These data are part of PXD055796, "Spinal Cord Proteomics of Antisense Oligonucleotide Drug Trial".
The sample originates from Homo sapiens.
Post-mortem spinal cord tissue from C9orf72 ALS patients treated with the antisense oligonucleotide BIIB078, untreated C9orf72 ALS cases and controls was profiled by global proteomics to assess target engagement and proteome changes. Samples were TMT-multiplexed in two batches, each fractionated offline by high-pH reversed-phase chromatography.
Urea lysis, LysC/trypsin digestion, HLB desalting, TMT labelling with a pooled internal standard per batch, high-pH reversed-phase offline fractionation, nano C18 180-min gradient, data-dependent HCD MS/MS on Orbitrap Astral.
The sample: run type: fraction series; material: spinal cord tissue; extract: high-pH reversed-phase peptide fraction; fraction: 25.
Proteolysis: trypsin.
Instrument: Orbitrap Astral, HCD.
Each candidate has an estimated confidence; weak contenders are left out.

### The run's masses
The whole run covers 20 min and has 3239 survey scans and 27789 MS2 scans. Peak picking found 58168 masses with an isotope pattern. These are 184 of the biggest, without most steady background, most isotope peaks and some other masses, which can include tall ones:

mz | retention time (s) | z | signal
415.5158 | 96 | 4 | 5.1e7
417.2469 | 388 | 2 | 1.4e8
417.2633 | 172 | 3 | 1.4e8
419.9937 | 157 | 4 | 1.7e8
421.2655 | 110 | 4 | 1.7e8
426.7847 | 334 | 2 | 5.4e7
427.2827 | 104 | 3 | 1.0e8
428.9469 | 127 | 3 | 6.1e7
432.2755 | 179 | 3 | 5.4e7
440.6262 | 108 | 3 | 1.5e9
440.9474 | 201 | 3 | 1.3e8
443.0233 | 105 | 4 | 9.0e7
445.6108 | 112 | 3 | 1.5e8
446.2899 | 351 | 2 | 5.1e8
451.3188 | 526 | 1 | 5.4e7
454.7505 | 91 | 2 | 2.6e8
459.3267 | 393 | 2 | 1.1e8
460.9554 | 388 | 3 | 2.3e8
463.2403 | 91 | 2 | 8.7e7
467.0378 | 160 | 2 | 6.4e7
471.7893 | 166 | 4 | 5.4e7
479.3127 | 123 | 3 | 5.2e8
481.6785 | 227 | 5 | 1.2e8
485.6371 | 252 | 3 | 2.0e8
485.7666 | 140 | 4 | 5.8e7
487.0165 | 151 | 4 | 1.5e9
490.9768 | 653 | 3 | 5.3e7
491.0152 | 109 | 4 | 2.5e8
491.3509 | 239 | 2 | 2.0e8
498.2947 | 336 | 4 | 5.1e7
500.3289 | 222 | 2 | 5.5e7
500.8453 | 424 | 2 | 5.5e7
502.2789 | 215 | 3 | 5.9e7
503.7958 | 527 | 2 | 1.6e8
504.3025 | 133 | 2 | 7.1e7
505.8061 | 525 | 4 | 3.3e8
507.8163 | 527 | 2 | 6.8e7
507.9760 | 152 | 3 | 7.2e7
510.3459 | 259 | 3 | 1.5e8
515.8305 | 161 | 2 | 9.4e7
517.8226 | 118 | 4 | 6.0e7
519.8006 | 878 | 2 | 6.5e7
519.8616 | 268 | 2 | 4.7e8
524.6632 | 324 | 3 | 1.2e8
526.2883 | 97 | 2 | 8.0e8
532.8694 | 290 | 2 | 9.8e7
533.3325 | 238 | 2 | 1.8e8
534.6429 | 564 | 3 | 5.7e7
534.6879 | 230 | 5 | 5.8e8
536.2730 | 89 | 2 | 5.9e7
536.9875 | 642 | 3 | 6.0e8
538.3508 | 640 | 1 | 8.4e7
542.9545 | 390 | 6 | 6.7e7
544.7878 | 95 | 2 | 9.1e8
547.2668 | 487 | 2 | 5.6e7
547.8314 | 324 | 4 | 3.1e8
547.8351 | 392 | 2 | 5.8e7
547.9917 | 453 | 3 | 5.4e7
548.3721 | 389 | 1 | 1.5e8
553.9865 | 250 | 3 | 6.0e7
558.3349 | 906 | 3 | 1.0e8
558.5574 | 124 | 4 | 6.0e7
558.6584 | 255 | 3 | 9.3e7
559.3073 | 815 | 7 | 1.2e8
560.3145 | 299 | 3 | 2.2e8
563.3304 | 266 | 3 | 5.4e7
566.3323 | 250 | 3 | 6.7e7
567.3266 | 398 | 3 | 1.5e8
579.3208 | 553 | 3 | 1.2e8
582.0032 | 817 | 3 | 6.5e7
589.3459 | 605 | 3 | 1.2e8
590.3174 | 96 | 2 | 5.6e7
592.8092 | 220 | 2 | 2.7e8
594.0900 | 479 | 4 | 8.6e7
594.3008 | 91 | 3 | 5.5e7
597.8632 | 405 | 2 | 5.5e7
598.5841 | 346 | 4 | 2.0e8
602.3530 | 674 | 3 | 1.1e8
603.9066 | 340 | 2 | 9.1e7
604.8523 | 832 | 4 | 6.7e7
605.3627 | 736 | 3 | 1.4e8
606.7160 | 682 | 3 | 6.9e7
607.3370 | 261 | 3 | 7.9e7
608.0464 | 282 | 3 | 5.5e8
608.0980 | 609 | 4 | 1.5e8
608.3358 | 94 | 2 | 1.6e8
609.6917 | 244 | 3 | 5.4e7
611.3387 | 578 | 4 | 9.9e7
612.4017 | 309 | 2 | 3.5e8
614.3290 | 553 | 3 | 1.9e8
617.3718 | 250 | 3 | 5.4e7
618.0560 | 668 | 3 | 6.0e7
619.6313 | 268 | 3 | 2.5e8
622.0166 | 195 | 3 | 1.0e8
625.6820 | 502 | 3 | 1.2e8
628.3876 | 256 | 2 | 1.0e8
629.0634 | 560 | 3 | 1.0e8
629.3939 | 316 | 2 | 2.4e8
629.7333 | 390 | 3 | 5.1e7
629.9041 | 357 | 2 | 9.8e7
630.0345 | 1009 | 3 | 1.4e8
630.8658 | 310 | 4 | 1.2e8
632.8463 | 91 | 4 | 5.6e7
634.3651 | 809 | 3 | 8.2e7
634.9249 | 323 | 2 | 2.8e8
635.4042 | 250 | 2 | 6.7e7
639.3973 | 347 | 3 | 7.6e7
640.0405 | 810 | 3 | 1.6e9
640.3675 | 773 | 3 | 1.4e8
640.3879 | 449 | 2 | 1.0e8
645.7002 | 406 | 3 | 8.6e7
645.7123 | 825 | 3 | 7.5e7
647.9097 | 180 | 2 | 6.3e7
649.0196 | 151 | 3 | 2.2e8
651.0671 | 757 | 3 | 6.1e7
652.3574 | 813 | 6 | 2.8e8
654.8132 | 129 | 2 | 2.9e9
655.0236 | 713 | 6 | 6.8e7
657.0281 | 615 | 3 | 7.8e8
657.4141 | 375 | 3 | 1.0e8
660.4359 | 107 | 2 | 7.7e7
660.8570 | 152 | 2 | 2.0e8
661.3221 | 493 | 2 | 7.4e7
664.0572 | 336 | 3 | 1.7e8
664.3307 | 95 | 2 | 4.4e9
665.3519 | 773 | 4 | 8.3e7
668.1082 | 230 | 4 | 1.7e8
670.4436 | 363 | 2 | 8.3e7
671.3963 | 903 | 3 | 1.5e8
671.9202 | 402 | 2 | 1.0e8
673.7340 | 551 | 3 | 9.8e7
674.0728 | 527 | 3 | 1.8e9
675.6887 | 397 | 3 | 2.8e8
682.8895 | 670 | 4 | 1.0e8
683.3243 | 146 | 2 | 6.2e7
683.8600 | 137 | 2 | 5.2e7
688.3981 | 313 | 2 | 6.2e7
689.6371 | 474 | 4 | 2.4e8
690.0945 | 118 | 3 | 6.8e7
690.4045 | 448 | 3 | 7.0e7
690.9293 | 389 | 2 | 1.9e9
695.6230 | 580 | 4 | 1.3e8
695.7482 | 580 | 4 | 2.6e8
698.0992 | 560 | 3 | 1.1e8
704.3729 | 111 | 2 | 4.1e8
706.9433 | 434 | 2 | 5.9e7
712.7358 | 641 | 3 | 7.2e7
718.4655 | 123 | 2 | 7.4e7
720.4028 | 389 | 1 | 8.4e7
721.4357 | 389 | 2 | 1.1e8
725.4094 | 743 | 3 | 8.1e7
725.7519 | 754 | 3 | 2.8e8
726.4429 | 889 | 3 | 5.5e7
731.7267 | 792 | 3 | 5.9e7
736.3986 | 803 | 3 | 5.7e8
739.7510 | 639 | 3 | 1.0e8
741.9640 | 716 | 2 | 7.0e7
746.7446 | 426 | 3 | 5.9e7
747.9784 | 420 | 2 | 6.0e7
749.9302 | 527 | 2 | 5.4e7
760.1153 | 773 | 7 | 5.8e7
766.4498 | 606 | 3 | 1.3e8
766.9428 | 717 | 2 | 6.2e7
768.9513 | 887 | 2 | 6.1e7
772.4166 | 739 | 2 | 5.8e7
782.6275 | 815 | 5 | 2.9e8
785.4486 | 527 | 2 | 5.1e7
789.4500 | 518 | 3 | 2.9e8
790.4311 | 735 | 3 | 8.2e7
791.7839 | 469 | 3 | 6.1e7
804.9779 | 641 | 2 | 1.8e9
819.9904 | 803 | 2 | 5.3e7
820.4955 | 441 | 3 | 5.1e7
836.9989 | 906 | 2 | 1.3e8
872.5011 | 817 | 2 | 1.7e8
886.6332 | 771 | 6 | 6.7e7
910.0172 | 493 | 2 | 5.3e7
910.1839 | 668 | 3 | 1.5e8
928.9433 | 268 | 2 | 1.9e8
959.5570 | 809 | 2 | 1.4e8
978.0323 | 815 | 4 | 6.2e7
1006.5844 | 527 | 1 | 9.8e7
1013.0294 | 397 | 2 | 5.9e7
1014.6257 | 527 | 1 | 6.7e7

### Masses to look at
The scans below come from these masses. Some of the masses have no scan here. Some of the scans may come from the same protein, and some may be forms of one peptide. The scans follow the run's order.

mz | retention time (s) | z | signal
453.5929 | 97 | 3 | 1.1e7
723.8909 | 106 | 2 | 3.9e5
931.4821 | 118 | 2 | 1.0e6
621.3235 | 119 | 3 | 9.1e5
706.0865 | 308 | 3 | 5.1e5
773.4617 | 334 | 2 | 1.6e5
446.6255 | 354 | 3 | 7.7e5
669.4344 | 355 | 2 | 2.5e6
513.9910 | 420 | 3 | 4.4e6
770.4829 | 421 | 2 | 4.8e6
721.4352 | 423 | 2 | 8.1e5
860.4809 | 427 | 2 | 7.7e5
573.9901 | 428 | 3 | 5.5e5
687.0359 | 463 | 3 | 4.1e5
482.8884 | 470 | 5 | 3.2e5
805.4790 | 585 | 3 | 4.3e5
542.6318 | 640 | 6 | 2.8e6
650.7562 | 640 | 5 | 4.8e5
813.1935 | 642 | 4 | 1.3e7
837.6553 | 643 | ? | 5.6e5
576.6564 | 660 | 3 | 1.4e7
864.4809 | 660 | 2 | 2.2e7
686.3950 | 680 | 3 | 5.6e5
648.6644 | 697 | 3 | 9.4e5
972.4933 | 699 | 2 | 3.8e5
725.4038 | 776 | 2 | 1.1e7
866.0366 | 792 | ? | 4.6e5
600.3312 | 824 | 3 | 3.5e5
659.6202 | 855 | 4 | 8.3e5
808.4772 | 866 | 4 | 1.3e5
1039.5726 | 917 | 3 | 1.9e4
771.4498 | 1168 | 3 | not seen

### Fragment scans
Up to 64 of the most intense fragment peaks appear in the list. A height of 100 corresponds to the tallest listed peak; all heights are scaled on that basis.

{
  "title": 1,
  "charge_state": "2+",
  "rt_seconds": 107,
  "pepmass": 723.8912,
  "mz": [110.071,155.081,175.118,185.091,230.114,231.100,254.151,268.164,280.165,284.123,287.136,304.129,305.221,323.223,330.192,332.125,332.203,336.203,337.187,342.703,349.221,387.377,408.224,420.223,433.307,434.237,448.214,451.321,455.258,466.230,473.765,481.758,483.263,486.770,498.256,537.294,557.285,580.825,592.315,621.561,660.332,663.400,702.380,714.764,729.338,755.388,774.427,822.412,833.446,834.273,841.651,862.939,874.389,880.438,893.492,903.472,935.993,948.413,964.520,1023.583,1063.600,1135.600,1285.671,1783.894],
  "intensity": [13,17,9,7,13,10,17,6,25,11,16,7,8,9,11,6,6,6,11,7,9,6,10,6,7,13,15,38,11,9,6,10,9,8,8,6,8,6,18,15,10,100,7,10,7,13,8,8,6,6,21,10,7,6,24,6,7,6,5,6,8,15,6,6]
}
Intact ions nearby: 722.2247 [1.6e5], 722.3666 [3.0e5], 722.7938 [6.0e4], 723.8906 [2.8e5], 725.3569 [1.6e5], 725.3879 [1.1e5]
Shortlist:
#1 TQGPVATEPDK(tmtpro) (confidence 0.99)
From: Microtubule-associated protein 6 (MAP6, Q96JE9)
Matched peaks: b2 at 230.114 | int(GPV) at 254.151 | int(PVA) at 268.164 | b3 at 287.136 | y1 at 451.321 | b5-NH3 at 466.230 | y6-H2O 2+ at 473.765 | b5 at 483.263 | int(PVATE) at 498.256 | y8 2+ at 580.825 | y3 at 663.400 | y4-H2O at 774.427 | y5 at 893.492 | y6 at 964.520 | y7 at 1063.600

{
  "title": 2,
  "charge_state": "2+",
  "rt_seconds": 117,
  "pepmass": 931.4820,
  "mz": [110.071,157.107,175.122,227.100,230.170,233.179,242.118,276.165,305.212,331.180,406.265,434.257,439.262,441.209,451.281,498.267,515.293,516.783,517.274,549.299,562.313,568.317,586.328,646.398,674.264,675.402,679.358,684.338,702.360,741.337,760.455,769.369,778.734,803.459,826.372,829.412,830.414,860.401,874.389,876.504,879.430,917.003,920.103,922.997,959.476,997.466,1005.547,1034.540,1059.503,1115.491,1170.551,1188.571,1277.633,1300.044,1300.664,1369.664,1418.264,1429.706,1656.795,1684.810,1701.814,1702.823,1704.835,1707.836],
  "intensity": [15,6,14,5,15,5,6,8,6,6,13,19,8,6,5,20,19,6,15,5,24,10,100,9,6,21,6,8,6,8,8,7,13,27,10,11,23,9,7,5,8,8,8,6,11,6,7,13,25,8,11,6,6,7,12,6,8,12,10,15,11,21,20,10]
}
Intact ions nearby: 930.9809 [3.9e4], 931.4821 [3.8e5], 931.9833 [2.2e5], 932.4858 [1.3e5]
Shortlist:
#1 (tmtpro)-EQLQTEQDAPAATR (confidence 0.99)
From: E3 ubiquitin-protein ligase RNF170 (RNF170, Q96K19)
Matched peaks: y1-H2O at 157.107 | y1 at 175.122 | y2 at 276.165 | tag ion at 305.212 | a1 at 406.265 | b1 at 434.257 | y5-NH3 at 498.267 | y5 at 515.293 | b2 at 562.313 | y6-H2O at 568.317 | y6 at 586.328 | b3 at 675.402 | y7-NH3 at 684.338 | b4 at 803.459 | y8 at 829.412 | y10 at 1059.503 | y11-NH3 at 1170.551 | y12 at 1300.664

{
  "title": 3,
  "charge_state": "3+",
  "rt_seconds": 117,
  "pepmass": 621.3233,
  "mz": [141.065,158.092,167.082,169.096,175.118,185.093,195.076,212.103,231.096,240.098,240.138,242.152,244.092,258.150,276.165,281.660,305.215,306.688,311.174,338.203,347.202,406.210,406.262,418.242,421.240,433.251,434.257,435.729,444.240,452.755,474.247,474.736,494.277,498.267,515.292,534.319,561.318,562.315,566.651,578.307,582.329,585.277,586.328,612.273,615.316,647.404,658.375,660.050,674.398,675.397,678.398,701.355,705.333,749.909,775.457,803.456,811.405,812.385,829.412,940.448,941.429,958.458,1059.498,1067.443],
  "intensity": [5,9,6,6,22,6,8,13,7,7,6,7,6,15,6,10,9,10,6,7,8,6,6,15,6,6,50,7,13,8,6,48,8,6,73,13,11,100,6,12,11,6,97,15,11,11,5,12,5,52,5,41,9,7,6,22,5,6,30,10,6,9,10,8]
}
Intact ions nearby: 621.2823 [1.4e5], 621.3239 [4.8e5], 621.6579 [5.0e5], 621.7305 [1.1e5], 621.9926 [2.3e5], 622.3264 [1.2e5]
The same neutral mass as scan 2, in a different charge state and at about the same time. Recurring here: scan 2's b3, b4, y1, y2, y5, y6, y8 and y10.
Shortlist:
#1 (tmtpro)-EQLQTEQDAPAATR (confidence 0.99)
From: E3 ubiquitin-protein ligase RNF170 (RNF170, Q96K19)
Matched peaks: y1-NH3 at 158.092 | int(AP) at 169.096 | y1 at 175.118 | int(TE) at 231.096 | int(QD) at 244.092 | y5 2+ at 258.150 | y2 at 276.165 | tag ion at 305.215 | y3 at 347.202 | y8-H2O 2+ at 406.210 | a1 at 406.262 | y4 at 418.242 | b1 at 434.257 | y5-NH3 at 498.267 | y5 at 515.292 | a2 at 534.319 | b2 at 562.315 | y11-H2O 2+ at 585.277 | y6 at 586.328 | parent-H2O 3+ at 615.316 | a3 at 647.404 | b3-NH3 at 658.375 | b3 at 675.397 | y7 at 701.355 | a4 at 775.457 | b4 at 803.456 | y8-H2O at 811.405 | y8-NH3 at 812.385 | y8 at 829.412 | y9-H2O at 940.448 | y9-NH3 at 941.429 | y9 at 958.458 | y10 at 1059.498

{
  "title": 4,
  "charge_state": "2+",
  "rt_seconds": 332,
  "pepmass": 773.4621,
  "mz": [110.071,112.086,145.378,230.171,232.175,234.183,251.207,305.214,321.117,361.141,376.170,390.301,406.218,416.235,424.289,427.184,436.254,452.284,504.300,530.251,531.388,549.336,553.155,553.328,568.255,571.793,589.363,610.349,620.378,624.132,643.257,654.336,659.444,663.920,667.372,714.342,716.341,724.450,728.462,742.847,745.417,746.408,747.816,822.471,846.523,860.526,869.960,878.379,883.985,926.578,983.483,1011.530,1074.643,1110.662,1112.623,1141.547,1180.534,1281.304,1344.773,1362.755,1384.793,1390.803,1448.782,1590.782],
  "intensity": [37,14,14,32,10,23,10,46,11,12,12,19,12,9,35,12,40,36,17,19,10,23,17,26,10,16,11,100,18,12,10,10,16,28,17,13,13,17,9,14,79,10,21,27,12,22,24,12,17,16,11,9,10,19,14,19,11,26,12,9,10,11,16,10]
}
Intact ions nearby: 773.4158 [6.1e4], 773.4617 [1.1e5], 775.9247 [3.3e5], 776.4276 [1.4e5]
Shortlist:
#1 (tmtpro)-MLATTVSSK(tmtpro) (confidence 0.40)
From: Glucose 1,6-bisphosphate synthase (PGM2L1, Q6PCE3), if the peptide is right
Matched peaks: tag ion at 305.214 | b1 at 436.254 | b2 at 549.336 | b3 at 620.378 | y4 at 724.450 | b5 at 822.471 | y8 at 1110.662

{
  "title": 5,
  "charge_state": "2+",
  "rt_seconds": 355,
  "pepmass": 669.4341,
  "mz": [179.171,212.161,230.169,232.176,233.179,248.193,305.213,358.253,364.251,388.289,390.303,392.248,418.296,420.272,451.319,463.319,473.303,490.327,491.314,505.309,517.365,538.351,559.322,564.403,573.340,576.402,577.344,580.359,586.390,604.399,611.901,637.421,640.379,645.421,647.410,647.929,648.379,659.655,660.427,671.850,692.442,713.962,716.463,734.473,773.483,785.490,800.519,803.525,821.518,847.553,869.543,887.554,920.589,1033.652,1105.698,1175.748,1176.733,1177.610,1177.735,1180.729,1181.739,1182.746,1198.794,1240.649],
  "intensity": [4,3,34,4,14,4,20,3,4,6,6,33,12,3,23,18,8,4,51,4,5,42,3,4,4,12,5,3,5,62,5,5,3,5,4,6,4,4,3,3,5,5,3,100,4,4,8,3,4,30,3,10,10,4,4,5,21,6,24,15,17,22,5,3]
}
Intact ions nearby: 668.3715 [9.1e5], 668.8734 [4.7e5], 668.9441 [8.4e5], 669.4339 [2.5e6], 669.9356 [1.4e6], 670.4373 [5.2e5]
Shortlist:
#1 (tmtpro)-SVLPVSK(tmtpro) (confidence 0.98)
From: Glucose 1,6-bisphosphate synthase (PGM2L1, Q6PCE3)
Matched peaks: tag ion at 305.213 | a1 at 364.251 | b1 at 392.248 | y1 at 451.319 | a2 at 463.319 | b2-H2O at 473.303 | b2 at 491.314 | y2 at 538.351 | a3 at 576.402 | b3-H2O at 586.390 | b3 at 604.399 | y3 at 637.421 | parent-H2O 2+ at 660.427 | y4-H2O at 716.463 | y4 at 734.473 | b5 at 800.519 | y5 at 847.553 | b6-H2O at 869.543 | b6 at 887.554

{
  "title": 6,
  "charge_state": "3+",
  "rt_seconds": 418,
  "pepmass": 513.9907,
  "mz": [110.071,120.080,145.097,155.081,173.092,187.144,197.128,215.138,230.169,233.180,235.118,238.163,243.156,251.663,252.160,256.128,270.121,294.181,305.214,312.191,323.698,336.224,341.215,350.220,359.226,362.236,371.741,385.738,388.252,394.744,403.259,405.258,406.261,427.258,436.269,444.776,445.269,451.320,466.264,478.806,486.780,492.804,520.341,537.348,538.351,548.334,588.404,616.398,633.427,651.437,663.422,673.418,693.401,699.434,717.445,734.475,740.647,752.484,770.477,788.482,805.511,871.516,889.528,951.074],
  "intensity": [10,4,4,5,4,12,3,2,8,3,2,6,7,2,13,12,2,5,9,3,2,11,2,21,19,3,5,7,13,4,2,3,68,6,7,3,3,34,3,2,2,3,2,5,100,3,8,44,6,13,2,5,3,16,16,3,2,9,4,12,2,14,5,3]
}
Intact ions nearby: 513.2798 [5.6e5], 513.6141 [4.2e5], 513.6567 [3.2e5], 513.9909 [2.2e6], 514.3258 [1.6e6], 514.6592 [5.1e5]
Shortlist:
#1 (tmtpro)-TPLTATLSK(tmtpro) (confidence 0.99)
From: Immunoglobulin heavy constant alpha 1 (IGHA1, P01876)
Matched peaks: int(TA-CO) at 145.097 | int(TA-H2O) at 155.081 | int(TA) at 173.092 | int(LT-CO) at 187.144 | int(LT-H2O) at 197.128 | int(LT) at 215.138 | int(PLT-H2O) at 294.181 | tag ion at 305.214 | int(PLT) at 312.191 | y5-H2O 2+ at 403.259 | b1 at 406.261 | y1 at 451.320 | y2-H2O at 520.341 | y2 at 538.351 | a3 at 588.404 | b3 at 616.398 | y3-H2O at 633.427 | y3 at 651.437 | b4-H2O at 699.434 | b4 at 717.445 | y4-H2O at 734.475 | y4 at 752.484 | b5-H2O at 770.477 | b5 at 788.482 | y5-H2O at 805.511 | b6-H2O at 871.516 | b6 at 889.528

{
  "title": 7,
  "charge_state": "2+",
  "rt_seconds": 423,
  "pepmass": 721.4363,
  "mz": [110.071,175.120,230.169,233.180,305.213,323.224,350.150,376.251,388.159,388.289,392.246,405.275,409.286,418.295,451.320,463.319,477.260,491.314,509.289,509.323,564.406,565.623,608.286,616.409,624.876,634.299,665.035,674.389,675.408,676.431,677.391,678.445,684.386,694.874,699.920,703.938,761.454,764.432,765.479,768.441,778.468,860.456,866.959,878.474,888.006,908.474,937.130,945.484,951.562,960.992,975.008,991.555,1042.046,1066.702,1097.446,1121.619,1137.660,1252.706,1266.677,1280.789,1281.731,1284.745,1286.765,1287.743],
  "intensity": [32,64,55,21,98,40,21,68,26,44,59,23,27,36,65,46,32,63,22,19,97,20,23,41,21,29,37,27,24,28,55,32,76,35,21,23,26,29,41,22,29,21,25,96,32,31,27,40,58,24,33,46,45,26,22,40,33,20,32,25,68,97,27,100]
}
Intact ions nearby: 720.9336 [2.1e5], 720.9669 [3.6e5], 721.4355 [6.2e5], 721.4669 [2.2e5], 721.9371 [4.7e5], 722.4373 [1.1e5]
Shortlist:
#1 (tmtpro)-SVWSNLK(tmtpro) (confidence 0.99)
From: Small ribosomal subunit protein uS5m (MRPS5, P82675)
Matched peaks: tag ion at 305.213 | b1 at 392.246 | y1 at 451.320 | a2 at 463.319 | b2 at 491.314 | y2 at 564.406 | b3 at 677.391 | y3 at 678.445 | b4 at 764.432 | y4 at 765.479 | b5-H2O at 860.456 | b5 at 878.474 | y5 at 951.562 | b6 at 991.555

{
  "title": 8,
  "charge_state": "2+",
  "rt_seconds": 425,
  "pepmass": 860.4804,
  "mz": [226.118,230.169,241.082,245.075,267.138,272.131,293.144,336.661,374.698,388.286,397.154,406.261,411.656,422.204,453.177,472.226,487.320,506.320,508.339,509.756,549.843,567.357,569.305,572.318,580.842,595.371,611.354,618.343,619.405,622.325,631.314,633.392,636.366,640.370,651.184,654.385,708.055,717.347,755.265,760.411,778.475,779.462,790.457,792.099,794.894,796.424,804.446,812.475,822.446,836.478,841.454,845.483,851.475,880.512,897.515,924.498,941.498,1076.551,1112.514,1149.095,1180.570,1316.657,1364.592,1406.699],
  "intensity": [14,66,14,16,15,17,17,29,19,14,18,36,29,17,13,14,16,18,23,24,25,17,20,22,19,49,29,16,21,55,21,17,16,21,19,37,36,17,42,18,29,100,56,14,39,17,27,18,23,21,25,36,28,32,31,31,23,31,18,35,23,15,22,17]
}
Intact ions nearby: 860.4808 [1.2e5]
Shortlist:
#1 (tmtpro)-TFTWTPSSGK(tmtpro) (confidence 0.99)
From: Immunoglobulin heavy constant alpha 1 (IGHA1, P01876) (or a close relative)
Matched peaks: b1 at 406.261 | y2 at 508.339 | y3 at 595.371 | b3-H2O at 636.366 | b3 at 654.385 | y5 at 779.462 | b4-H2O at 822.446 | parent-H2O 2+ at 851.475 | y6 at 880.512 | b5 at 941.498

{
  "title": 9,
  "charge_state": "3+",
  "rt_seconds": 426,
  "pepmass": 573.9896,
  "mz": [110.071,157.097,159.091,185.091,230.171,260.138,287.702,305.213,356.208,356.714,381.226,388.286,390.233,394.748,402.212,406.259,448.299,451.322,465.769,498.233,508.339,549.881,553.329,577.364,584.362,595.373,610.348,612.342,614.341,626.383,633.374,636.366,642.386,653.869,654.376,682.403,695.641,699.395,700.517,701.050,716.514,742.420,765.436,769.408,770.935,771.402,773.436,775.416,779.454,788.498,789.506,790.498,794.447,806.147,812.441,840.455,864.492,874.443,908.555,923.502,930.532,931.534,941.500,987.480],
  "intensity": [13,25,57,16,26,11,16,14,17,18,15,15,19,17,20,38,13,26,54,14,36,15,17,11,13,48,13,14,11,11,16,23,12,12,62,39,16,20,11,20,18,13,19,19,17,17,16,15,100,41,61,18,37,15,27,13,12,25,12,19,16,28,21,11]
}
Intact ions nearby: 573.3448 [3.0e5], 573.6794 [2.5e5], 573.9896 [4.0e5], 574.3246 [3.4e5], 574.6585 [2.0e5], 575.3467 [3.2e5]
The same neutral mass as scan 8, in a different charge state and at about the same time. Shared peaks include that scan's b1, b3, b5, y2, y3 and y5.
Shortlist:
#1 (tmtpro)-TFTWTPSSGK(tmtpro) (confidence 0.99)
From: Immunoglobulin heavy constant alpha 1 (IGHA1, P01876) (or a close relative)
Matched peaks: immonium W at 159.091 | tag ion at 305.213 | y5-H2O 2+ at 381.226 | y5 2+ at 390.233 | b1 at 406.259 | y1 at 451.322 | y2 at 508.339 | b2 at 553.329 | y3-H2O at 577.364 | y3 at 595.373 | a3 at 626.383 | b3-H2O at 636.366 | b3 at 654.376 | y4 at 682.403 | y5 at 779.454 | b4 at 840.455 | b5-H2O at 923.502 | b5 at 941.500

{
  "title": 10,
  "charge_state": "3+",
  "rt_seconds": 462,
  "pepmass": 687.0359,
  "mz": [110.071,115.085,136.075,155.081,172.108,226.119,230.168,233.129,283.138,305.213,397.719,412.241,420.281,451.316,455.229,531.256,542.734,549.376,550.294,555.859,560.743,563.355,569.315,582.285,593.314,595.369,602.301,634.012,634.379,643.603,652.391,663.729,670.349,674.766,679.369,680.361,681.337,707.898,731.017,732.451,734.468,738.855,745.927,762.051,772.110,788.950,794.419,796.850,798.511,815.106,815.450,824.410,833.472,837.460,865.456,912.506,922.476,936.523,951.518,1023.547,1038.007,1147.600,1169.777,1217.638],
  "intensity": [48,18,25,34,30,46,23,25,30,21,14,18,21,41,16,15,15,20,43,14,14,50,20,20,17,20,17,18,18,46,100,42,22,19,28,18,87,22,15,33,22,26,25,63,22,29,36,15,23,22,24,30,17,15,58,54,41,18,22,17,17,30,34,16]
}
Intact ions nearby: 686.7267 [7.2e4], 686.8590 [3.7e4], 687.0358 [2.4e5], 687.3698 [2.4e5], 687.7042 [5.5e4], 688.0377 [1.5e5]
Shortlist:
#1 (tmtpro)-MNMLAGPQPYGGSK(tmtpro) (confidence 0.99)
From: 182 kDa tankyrase-1-binding protein (TNKS1BP1, Q9C0C2)
Matched peaks: immonium Y at 136.075 | int(AGP) at 226.119 | int(GPQ) at 283.138 | tag ion at 305.213 | y1 at 451.316 | b2 at 550.294 | y8 2+ at 569.315 | y3 at 595.369 | y4-H2O at 634.379 | y4 at 652.391 | b3 at 681.337 | b4 at 794.419 | y5 at 815.450 | a5 at 837.460 | b5 at 865.456 | y6 at 912.506 | b6 at 922.476 | y7-NH3 at 1023.547

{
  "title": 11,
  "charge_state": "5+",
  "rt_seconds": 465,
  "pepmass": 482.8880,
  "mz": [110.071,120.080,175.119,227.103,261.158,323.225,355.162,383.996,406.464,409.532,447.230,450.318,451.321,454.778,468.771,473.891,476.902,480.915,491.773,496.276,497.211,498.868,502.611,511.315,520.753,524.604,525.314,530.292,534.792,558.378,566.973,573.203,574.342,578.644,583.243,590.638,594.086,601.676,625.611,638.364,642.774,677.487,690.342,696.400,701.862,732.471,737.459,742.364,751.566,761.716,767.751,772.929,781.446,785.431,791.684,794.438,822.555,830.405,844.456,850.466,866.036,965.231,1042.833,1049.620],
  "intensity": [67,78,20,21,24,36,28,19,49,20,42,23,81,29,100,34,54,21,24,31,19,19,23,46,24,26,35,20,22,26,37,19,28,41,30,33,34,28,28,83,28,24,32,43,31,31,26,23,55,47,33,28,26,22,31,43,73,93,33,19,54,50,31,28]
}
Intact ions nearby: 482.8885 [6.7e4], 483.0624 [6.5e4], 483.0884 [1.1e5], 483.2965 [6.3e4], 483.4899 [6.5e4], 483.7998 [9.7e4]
Shortlist:
#1 (tmtpro)-ILMHHIPEQTTQLLK(tmtpro) (confidence 0.90)
From: Vacuolar protein sorting-associated protein 11 homolog (VPS11, Q9H270)
Matched peaks: immonium H at 110.071 | int(PEQ) at 355.162 | y1 at 451.321 | b5 2+ at 468.771 | b6 2+ at 525.314 | b12 3+ at 578.644 | b8 2+ at 638.364 | y3 at 677.487 | b11-H2O 2+ at 794.438 | b6 at 1049.620

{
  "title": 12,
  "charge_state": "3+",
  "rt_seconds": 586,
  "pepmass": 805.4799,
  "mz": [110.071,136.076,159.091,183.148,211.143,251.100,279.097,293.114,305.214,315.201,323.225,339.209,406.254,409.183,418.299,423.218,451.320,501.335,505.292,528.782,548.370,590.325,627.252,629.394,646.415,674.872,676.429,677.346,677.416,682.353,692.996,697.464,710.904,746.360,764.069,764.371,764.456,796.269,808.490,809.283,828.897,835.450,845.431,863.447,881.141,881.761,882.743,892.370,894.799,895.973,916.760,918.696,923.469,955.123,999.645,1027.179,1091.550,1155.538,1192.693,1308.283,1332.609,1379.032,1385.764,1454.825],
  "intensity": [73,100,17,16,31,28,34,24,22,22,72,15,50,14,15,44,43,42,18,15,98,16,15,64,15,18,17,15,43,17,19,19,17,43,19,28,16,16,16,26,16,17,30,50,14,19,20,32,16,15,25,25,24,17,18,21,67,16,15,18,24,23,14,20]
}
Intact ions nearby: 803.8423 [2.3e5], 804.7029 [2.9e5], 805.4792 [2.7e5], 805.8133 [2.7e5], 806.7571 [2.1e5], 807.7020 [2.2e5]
Shortlist:
#1 (tmtpro)-PVQISAASQASAPILGAPK(tmtpro) (confidence 0.75)
From: Microtubule-associated protein 6 (MAP6, Q96JE9), if the peptide is right
Matched peaks: tag ion at 305.214 | y1 at 451.320 | b2 at 501.335 | y2 at 548.370 | b3 at 629.394 | y4 at 676.429 | y7 at 999.645

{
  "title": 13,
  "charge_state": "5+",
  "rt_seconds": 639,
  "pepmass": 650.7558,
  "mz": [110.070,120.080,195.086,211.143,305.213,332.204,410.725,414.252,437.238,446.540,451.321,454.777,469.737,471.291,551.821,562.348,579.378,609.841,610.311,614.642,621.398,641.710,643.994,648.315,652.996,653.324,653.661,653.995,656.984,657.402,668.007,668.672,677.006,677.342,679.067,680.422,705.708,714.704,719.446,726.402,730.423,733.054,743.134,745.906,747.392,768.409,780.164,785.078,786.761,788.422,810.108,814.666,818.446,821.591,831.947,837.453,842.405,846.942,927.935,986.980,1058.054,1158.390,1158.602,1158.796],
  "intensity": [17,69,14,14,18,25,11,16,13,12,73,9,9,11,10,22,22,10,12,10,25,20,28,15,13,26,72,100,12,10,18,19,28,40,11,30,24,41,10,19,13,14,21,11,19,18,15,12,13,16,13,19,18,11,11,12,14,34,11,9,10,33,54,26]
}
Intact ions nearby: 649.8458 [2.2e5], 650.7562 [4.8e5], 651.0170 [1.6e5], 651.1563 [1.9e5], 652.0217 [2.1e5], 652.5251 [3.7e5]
Shortlist:
#1 (tmtpro)-K(tmtpro)GDTFSC(cam)MVGHEALPLAFTQK(tmtpro) (confidence 0.95)
From: Immunoglobulin heavy constant alpha 1 (IGHA1, P01876)
Matched peaks: immonium H at 110.070 | immonium F at 120.080 | tag ion at 305.213 | y3-NH3 2+ at 332.204 | y4 2+ at 414.252 | y1 at 451.321 | y2-NH3 at 562.348 | y2 at 579.378 | b11 3+ at 610.311 | b12 3+ at 653.324 | b13 3+ at 677.006 | b13 3+ isotope at 677.342 | y3 at 680.422 | b14 3+ at 714.704 | y17 3+ at 747.392 | b8 2+ at 768.409

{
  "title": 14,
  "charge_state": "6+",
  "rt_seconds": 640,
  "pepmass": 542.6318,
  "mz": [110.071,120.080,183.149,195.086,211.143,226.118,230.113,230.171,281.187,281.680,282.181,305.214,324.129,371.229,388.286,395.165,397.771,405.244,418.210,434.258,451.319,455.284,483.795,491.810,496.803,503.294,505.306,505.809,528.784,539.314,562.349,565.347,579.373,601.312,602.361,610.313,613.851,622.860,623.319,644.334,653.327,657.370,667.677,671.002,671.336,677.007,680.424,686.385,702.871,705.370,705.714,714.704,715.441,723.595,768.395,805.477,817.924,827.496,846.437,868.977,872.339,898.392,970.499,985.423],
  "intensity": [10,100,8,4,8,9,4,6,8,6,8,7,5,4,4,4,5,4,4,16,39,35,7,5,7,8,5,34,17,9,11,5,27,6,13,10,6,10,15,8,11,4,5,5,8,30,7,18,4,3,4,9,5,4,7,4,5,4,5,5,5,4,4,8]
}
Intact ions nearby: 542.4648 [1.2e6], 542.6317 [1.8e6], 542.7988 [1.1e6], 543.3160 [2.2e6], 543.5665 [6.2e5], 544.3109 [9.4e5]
Shortlist:
#1 (tmtpro)-K(tmtpro)GDTFSC(cam)MVGHEALPLAFTQK(tmtpro) picked at isotope +1 (confidence 0.99)
From: Immunoglobulin heavy constant alpha 1 (IGHA1, P01876)
Matched peaks: immonium H at 110.071 | immonium F at 120.080 | int(LP-CO) at 183.149 | int(GH) at 195.086 | int(LP) at 211.143 | int(TQ) at 230.113 | y2-NH3 2+ at 281.680 | int(ALP) at 282.181 | tag ion at 305.214 | int(GHE) at 324.129 | int(GHEA) at 395.165 | b2 2+ at 397.771 | y4-H2O 2+ at 405.244 | y1 at 451.319 | b3 2+ at 455.284 | b4-H2O 2+ at 496.803 | b4 2+ at 505.809 | y12 3+ at 539.314 | y2-NH3 at 562.349 | y2 at 579.373 | b11 3+ at 610.313 | b6-H2O 2+ at 613.851 | b6 2+ at 622.860 | b12 3+ at 653.327 | b13 3+ at 677.007 | y3 at 680.424 | b7 2+ at 702.871 | b14 3+ at 714.704 | b8 2+ at 768.395 | b9 2+ at 817.924 | y4 at 827.496 | b10 2+ at 846.437

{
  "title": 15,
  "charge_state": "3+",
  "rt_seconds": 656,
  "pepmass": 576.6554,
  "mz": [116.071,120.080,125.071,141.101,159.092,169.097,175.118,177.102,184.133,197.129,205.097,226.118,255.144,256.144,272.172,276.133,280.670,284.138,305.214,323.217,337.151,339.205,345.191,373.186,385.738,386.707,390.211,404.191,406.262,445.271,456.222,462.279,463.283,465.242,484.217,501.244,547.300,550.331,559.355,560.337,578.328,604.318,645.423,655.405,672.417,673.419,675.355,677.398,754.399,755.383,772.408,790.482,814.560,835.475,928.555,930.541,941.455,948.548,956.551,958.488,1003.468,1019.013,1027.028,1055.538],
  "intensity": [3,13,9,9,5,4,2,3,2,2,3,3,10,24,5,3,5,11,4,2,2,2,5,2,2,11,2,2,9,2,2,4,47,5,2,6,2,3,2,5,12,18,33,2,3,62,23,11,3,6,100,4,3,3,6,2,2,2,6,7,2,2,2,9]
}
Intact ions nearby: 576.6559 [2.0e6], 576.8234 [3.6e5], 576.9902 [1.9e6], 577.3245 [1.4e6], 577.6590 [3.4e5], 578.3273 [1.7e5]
Shortlist:
#1 (tmtpro)-TGPLPWPAGFQPR (confidence 0.99)
From: Lethal(2) giant larvae protein homolog 1 (LLGL1, Q15334)
Matched peaks: immonium F at 120.080 | int(PA-CO) at 141.101 | immonium W at 159.092 | int(PA) at 169.097 | y1 at 175.118 | int(GF-CO) at 177.102 | int(GF) at 205.097 | int(QP) at 226.118 | y2-NH3 at 255.144 | int(PW-CO) at 256.144 | y2 at 272.172 | int(FQ) at 276.133 | int(PW) at 284.138 | tag ion at 305.214 | int(FQP) at 373.186 | y7 2+ at 386.707 | y10 3+ at 390.211 | int(AGFQ) at 404.191 | b1 at 406.262 | b2-H2O at 445.271 | b2 at 463.283 | int(PAGFQ) at 501.244 | y4 at 547.300 | b3 at 560.337 | y5 at 604.318 | a4 at 645.423 | b4-H2O at 655.405 | b4 at 673.419 | y6 at 675.355 | y7-NH3 at 755.383 | y7 at 772.408 | a6 at 928.555 | y8-NH3 at 941.455 | b6 at 956.551 | y8 at 958.488 | y9 at 1055.538

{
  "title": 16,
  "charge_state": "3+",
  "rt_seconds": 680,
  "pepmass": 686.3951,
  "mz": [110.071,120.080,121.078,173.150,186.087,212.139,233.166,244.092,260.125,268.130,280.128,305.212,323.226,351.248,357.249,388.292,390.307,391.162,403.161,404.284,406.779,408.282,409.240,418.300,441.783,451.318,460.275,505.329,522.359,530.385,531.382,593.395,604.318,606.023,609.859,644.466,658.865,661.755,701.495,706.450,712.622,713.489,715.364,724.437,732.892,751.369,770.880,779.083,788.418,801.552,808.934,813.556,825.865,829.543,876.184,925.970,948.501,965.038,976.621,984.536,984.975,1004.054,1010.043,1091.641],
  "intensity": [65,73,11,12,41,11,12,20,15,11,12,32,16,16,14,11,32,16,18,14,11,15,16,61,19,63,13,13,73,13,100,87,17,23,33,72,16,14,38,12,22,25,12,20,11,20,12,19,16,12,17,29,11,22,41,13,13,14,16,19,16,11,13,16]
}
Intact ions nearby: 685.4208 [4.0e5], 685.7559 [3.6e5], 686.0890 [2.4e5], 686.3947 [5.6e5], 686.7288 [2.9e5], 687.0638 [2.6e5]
Shortlist:
#1 (tmtpro)-IILGQFDQNMAAK(tmtpro) (confidence 0.99)
From: Gamma-aminobutyric acid type B receptor subunit 2 (GABBR2, O75899)
Matched peaks: immonium F at 120.080 | int(GQ) at 186.087 | int(DQ) at 244.092 | tag ion at 305.212 | a1 at 390.307 | int(QFD) at 391.162 | b1 at 418.300 | y1 at 451.318 | y2-NH3 at 505.329 | y2 at 522.359 | b2 at 531.382 | y3 at 593.395 | b3 at 644.466 | b4 at 701.495 | y4 at 724.437 | a5 at 801.552 | b5 at 829.543 | b6 at 976.621 | b7 at 1091.641

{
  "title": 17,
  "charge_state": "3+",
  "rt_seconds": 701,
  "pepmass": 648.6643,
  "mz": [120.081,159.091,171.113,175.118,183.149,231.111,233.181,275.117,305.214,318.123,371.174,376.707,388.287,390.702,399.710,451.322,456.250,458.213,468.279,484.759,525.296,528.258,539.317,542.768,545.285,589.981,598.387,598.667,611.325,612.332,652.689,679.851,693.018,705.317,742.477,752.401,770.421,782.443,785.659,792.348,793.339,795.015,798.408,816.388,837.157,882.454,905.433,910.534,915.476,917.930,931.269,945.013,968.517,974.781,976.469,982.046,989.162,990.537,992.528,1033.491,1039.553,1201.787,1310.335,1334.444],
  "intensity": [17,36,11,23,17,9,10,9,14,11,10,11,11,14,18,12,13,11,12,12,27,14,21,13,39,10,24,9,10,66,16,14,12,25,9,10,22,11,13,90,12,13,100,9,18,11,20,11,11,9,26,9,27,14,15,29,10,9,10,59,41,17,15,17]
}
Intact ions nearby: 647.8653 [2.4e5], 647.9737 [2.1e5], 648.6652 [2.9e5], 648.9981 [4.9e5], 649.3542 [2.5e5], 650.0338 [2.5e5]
Shortlist:
#1 (tmtpro)-YGSWLGAISC(cam)PIC(cam)R (confidence 0.99)
From: E3 ubiquitin-protein ligase RNF170 (RNF170, Q96K19)
Matched peaks: immonium W at 159.091 | int(LG) at 171.113 | y1 at 175.118 | tag ion at 305.214 | y2-NH3 at 318.123 | int(C(cam)PI) at 371.174 | b1 at 468.279 | b2 at 525.296 | y4-NH3 at 528.258 | y4 at 545.285 | b3 at 612.332 | y5 at 705.317 | y6 at 792.348 | b4 at 798.408 | y7 at 905.433 | b6 at 968.517 | y8 at 976.469 | y9 at 1033.491 | b7 at 1039.553

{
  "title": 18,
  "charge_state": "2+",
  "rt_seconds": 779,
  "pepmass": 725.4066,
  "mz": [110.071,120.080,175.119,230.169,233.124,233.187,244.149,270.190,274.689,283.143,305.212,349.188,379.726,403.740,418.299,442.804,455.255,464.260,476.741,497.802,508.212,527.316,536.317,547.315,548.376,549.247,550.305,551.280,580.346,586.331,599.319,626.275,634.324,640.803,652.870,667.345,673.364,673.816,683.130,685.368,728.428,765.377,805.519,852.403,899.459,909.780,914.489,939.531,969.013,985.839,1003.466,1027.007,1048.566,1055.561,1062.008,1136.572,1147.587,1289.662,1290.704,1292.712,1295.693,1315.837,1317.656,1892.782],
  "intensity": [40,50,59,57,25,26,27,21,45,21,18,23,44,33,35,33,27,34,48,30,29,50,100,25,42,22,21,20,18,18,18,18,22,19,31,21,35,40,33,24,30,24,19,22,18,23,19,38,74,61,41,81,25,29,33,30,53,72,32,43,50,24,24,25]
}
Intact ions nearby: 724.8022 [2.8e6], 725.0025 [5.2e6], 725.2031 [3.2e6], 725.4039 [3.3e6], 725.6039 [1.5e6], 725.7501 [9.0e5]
Shortlist:
#1 (tmtpro)-LYFADTFLR (confidence 0.50)
From: Lethal(2) giant larvae protein homolog 1 (LLGL1, Q15334), if the peptide is right
Matched peaks: immonium F at 120.080 | y1 at 175.119 | y2-H2O at 270.190 | tag ion at 305.212 | b1 at 418.299 | y4 at 536.317 | y5-NH3 at 634.324 | b3 at 728.428 | b5 at 914.489

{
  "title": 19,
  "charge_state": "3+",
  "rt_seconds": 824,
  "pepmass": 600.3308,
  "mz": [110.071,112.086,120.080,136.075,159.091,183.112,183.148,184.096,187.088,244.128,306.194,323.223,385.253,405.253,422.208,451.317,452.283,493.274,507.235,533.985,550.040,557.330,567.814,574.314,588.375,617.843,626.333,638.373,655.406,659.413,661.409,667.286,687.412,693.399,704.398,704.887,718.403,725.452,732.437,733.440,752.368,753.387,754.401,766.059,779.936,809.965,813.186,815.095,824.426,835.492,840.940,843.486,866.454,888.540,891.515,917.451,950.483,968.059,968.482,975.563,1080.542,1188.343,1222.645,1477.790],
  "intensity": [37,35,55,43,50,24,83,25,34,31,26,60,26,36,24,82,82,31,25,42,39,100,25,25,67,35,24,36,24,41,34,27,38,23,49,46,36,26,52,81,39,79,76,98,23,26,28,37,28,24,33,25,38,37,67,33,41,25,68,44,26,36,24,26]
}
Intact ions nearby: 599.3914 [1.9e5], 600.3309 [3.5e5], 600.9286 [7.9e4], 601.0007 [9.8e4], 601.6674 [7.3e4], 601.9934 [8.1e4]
Shortlist:
#1 (tmtpro)-FWDASGVALRPLY (confidence 0.99)
From: Lethal(2) giant larvae protein homolog 1 (LLGL1, Q15334)
Matched peaks: immonium R-NH3 at 112.086 | immonium F at 120.080 | immonium Y at 136.075 | immonium W at 159.091 | int(SGV) at 244.128 | b1 at 452.283 | b2 at 638.373 | y5 at 661.409 | b10 2+ at 704.398 | y6 at 732.437 | b3 at 753.387 | b4 at 824.426 | y8 at 888.540 | b6-H2O at 950.483 | b6 at 968.482 | y9 at 975.563

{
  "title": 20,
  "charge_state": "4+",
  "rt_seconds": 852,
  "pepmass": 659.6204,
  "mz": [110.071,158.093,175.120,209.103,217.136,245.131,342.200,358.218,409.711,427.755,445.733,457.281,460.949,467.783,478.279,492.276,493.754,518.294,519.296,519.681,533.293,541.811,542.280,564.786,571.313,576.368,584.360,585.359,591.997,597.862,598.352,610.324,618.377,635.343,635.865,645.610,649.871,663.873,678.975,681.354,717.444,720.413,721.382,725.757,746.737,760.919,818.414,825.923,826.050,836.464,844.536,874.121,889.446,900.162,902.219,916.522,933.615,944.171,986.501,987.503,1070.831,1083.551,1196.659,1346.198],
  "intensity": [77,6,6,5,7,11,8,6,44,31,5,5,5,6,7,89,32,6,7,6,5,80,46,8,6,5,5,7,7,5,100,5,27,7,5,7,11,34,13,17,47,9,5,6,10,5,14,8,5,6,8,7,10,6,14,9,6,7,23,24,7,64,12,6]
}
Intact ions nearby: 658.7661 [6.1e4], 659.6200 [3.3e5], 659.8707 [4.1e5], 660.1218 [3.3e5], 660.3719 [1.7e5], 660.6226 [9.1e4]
Shortlist:
#1 (tmtpro)-LEAVHEVLMLLPPAHYETLR (confidence 0.99)
From: Beta-chimaerin (CHN2, P52757)
Matched peaks: immonium H at 110.071 | y1-NH3 at 158.093 | y1 at 175.120 | int(AH) at 209.103 | int(LM-CO) at 217.136 | int(LM) at 245.131 | int(EVL) at 342.200 | int(LML) at 358.218 | y6 2+ at 409.711 | b5 2+ at 427.755 | int(VLML) at 457.281 | b6 2+ at 492.276 | y8 2+ at 493.754 | y4 at 518.294 | b7 2+ at 541.811 | y9 2+ at 542.280 | b8 2+ at 598.352 | b3 at 618.377 | b9 2+ at 663.873 | y5 at 681.354 | b4 at 717.444 | b10 2+ at 720.413 | y6 at 818.414 | y7 at 889.446 | y8 at 986.501 | y8 isotope at 987.503 | y9 at 1083.551

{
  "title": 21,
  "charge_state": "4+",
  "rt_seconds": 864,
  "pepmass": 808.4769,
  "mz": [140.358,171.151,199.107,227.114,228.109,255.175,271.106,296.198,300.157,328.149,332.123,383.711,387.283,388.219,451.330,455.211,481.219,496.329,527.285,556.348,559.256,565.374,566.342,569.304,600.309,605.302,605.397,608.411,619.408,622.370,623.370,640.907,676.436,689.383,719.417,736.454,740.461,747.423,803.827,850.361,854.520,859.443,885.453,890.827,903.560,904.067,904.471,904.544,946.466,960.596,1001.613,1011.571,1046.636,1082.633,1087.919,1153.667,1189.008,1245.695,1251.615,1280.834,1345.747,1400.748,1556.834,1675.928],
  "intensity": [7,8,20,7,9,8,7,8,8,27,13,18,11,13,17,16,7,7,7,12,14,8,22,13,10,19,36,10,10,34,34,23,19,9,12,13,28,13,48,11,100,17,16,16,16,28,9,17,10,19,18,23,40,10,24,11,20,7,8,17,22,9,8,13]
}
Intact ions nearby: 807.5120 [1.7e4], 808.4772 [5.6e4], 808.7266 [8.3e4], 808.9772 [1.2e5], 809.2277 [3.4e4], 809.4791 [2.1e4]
Shortlist:
#1 (tmtpro)-LK(tmtpro)PYVAAQLDVLPETFTLGDK(tmtpro) (confidence 0.99)
From: Receptor-type tyrosine-protein phosphatase F (PTPRF, P10586)
Matched peaks: int(PET) at 328.149 | y2 at 566.342 | b5 2+ at 605.397 | y3 at 623.370 | b6 2+ at 640.907 | b7 2+ at 676.436 | y4-NH3 at 719.417 | y4 at 736.454 | b8 2+ at 740.461 | b10 2+ at 854.520 | b11 2+ at 904.067 | b12 2+ at 960.596 | y16 2+ at 1011.571 | b6 at 1280.834

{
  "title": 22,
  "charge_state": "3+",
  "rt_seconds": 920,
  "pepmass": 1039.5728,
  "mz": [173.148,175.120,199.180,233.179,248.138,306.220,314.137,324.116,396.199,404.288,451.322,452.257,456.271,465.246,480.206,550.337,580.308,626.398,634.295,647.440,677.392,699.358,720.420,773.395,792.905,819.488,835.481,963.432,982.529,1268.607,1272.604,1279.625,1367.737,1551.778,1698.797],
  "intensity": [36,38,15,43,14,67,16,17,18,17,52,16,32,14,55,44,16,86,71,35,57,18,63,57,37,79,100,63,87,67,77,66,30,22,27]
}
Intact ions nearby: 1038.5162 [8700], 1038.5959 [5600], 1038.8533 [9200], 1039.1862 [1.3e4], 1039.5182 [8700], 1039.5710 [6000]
Shortlist: not identified

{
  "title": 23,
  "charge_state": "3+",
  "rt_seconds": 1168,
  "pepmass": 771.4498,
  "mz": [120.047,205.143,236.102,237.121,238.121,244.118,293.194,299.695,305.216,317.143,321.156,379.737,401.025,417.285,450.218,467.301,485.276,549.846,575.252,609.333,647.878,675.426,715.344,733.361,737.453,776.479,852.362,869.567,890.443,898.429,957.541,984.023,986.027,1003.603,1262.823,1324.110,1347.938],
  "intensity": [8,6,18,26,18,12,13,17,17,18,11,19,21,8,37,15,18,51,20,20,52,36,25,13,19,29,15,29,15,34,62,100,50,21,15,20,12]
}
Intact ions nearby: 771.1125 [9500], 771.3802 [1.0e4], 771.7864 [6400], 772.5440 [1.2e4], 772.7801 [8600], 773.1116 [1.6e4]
Shortlist: no confident match

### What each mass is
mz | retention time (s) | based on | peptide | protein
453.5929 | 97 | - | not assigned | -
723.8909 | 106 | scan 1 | TQGPVATEPDK(tmtpro) | MAP6
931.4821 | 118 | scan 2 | (tmtpro)-EQLQTEQDAPAATR | RNF170
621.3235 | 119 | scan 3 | (tmtpro)-EQLQTEQDAPAATR | RNF170
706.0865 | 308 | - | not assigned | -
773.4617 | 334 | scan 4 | (tmtpro)-MLATTVSSK(tmtpro) (only a guess) | PGM2L1, if the peptide is right
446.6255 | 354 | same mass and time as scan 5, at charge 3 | (tmtpro)-SVLPVSK(tmtpro) | PGM2L1
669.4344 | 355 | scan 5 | (tmtpro)-SVLPVSK(tmtpro) | PGM2L1
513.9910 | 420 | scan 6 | (tmtpro)-TPLTATLSK(tmtpro) | IGHA1
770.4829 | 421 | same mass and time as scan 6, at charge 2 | (tmtpro)-TPLTATLSK(tmtpro) | IGHA1
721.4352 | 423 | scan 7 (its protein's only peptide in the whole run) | (tmtpro)-SVWSNLK(tmtpro) | MRPS5 (rests on one peptide)
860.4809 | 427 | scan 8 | (tmtpro)-TFTWTPSSGK(tmtpro) | IGHA1 (or a close relative)
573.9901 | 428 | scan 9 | (tmtpro)-TFTWTPSSGK(tmtpro) | IGHA1 (or a close relative)
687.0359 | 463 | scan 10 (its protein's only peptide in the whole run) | (tmtpro)-MNMLAGPQPYGGSK(tmtpro) | TNKS1BP1 (rests on one peptide)
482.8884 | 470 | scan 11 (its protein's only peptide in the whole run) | (tmtpro)-ILMHHIPEQTTQLLK(tmtpro) | VPS11 (rests on one peptide)
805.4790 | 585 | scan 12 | (tmtpro)-PVQISAASQASAPILGAPK(tmtpro) (uncertain) | MAP6, if the peptide is right
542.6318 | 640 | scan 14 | (tmtpro)-K(tmtpro)GDTFSC(cam)MVGHEALPLAFTQK(tmtpro) picked at isotope +1 | IGHA1
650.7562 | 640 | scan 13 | (tmtpro)-K(tmtpro)GDTFSC(cam)MVGHEALPLAFTQK(tmtpro) | IGHA1
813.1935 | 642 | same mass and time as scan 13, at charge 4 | (tmtpro)-K(tmtpro)GDTFSC(cam)MVGHEALPLAFTQK(tmtpro) | IGHA1
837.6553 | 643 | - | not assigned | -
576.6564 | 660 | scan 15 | (tmtpro)-TGPLPWPAGFQPR | LLGL1
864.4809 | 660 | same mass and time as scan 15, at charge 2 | (tmtpro)-TGPLPWPAGFQPR | LLGL1
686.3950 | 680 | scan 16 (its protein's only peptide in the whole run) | (tmtpro)-IILGQFDQNMAAK(tmtpro) | GABBR2 (rests on one peptide)
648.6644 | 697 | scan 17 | (tmtpro)-YGSWLGAISC(cam)PIC(cam)R | RNF170
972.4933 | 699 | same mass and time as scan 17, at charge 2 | (tmtpro)-YGSWLGAISC(cam)PIC(cam)R | RNF170
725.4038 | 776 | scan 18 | (tmtpro)-LYFADTFLR (uncertain) | LLGL1, if the peptide is right
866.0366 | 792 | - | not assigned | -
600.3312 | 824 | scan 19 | (tmtpro)-FWDASGVALRPLY | LLGL1
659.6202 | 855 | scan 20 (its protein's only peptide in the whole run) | (tmtpro)-LEAVHEVLMLLPPAHYETLR | CHN2 (rests on one peptide)
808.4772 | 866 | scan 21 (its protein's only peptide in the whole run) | (tmtpro)-LK(tmtpro)PYVAAQLDVLPETFTLGDK(tmtpro) | PTPRF (rests on one peptide)
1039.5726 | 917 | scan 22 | not assigned | -
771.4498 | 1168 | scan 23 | not assigned | -

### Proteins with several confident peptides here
- Scans 2, 3 and 17: 2 peptides of E3 ubiquitin-protein ligase RNF170 (RNF170, Q96K19). These scans cover residues 65-78 and 117-130 of its 258 residues.
- Scans 6, 8, 9, 13 and 14: 3 peptides of Immunoglobulin heavy constant alpha 1 (IGHA1, P01876). These scans cover residues 159-168, 213-221 and 307-327 of its 398 residues. 1 of the peptides could also come from a close relative.
- Scans 15 and 19: 2 peptides of Lethal(2) giant larvae protein homolog 1 (LLGL1, Q15334). These scans cover residues 459-471 and 578-590 of its 1064 residues. Scan 18 may belong here too.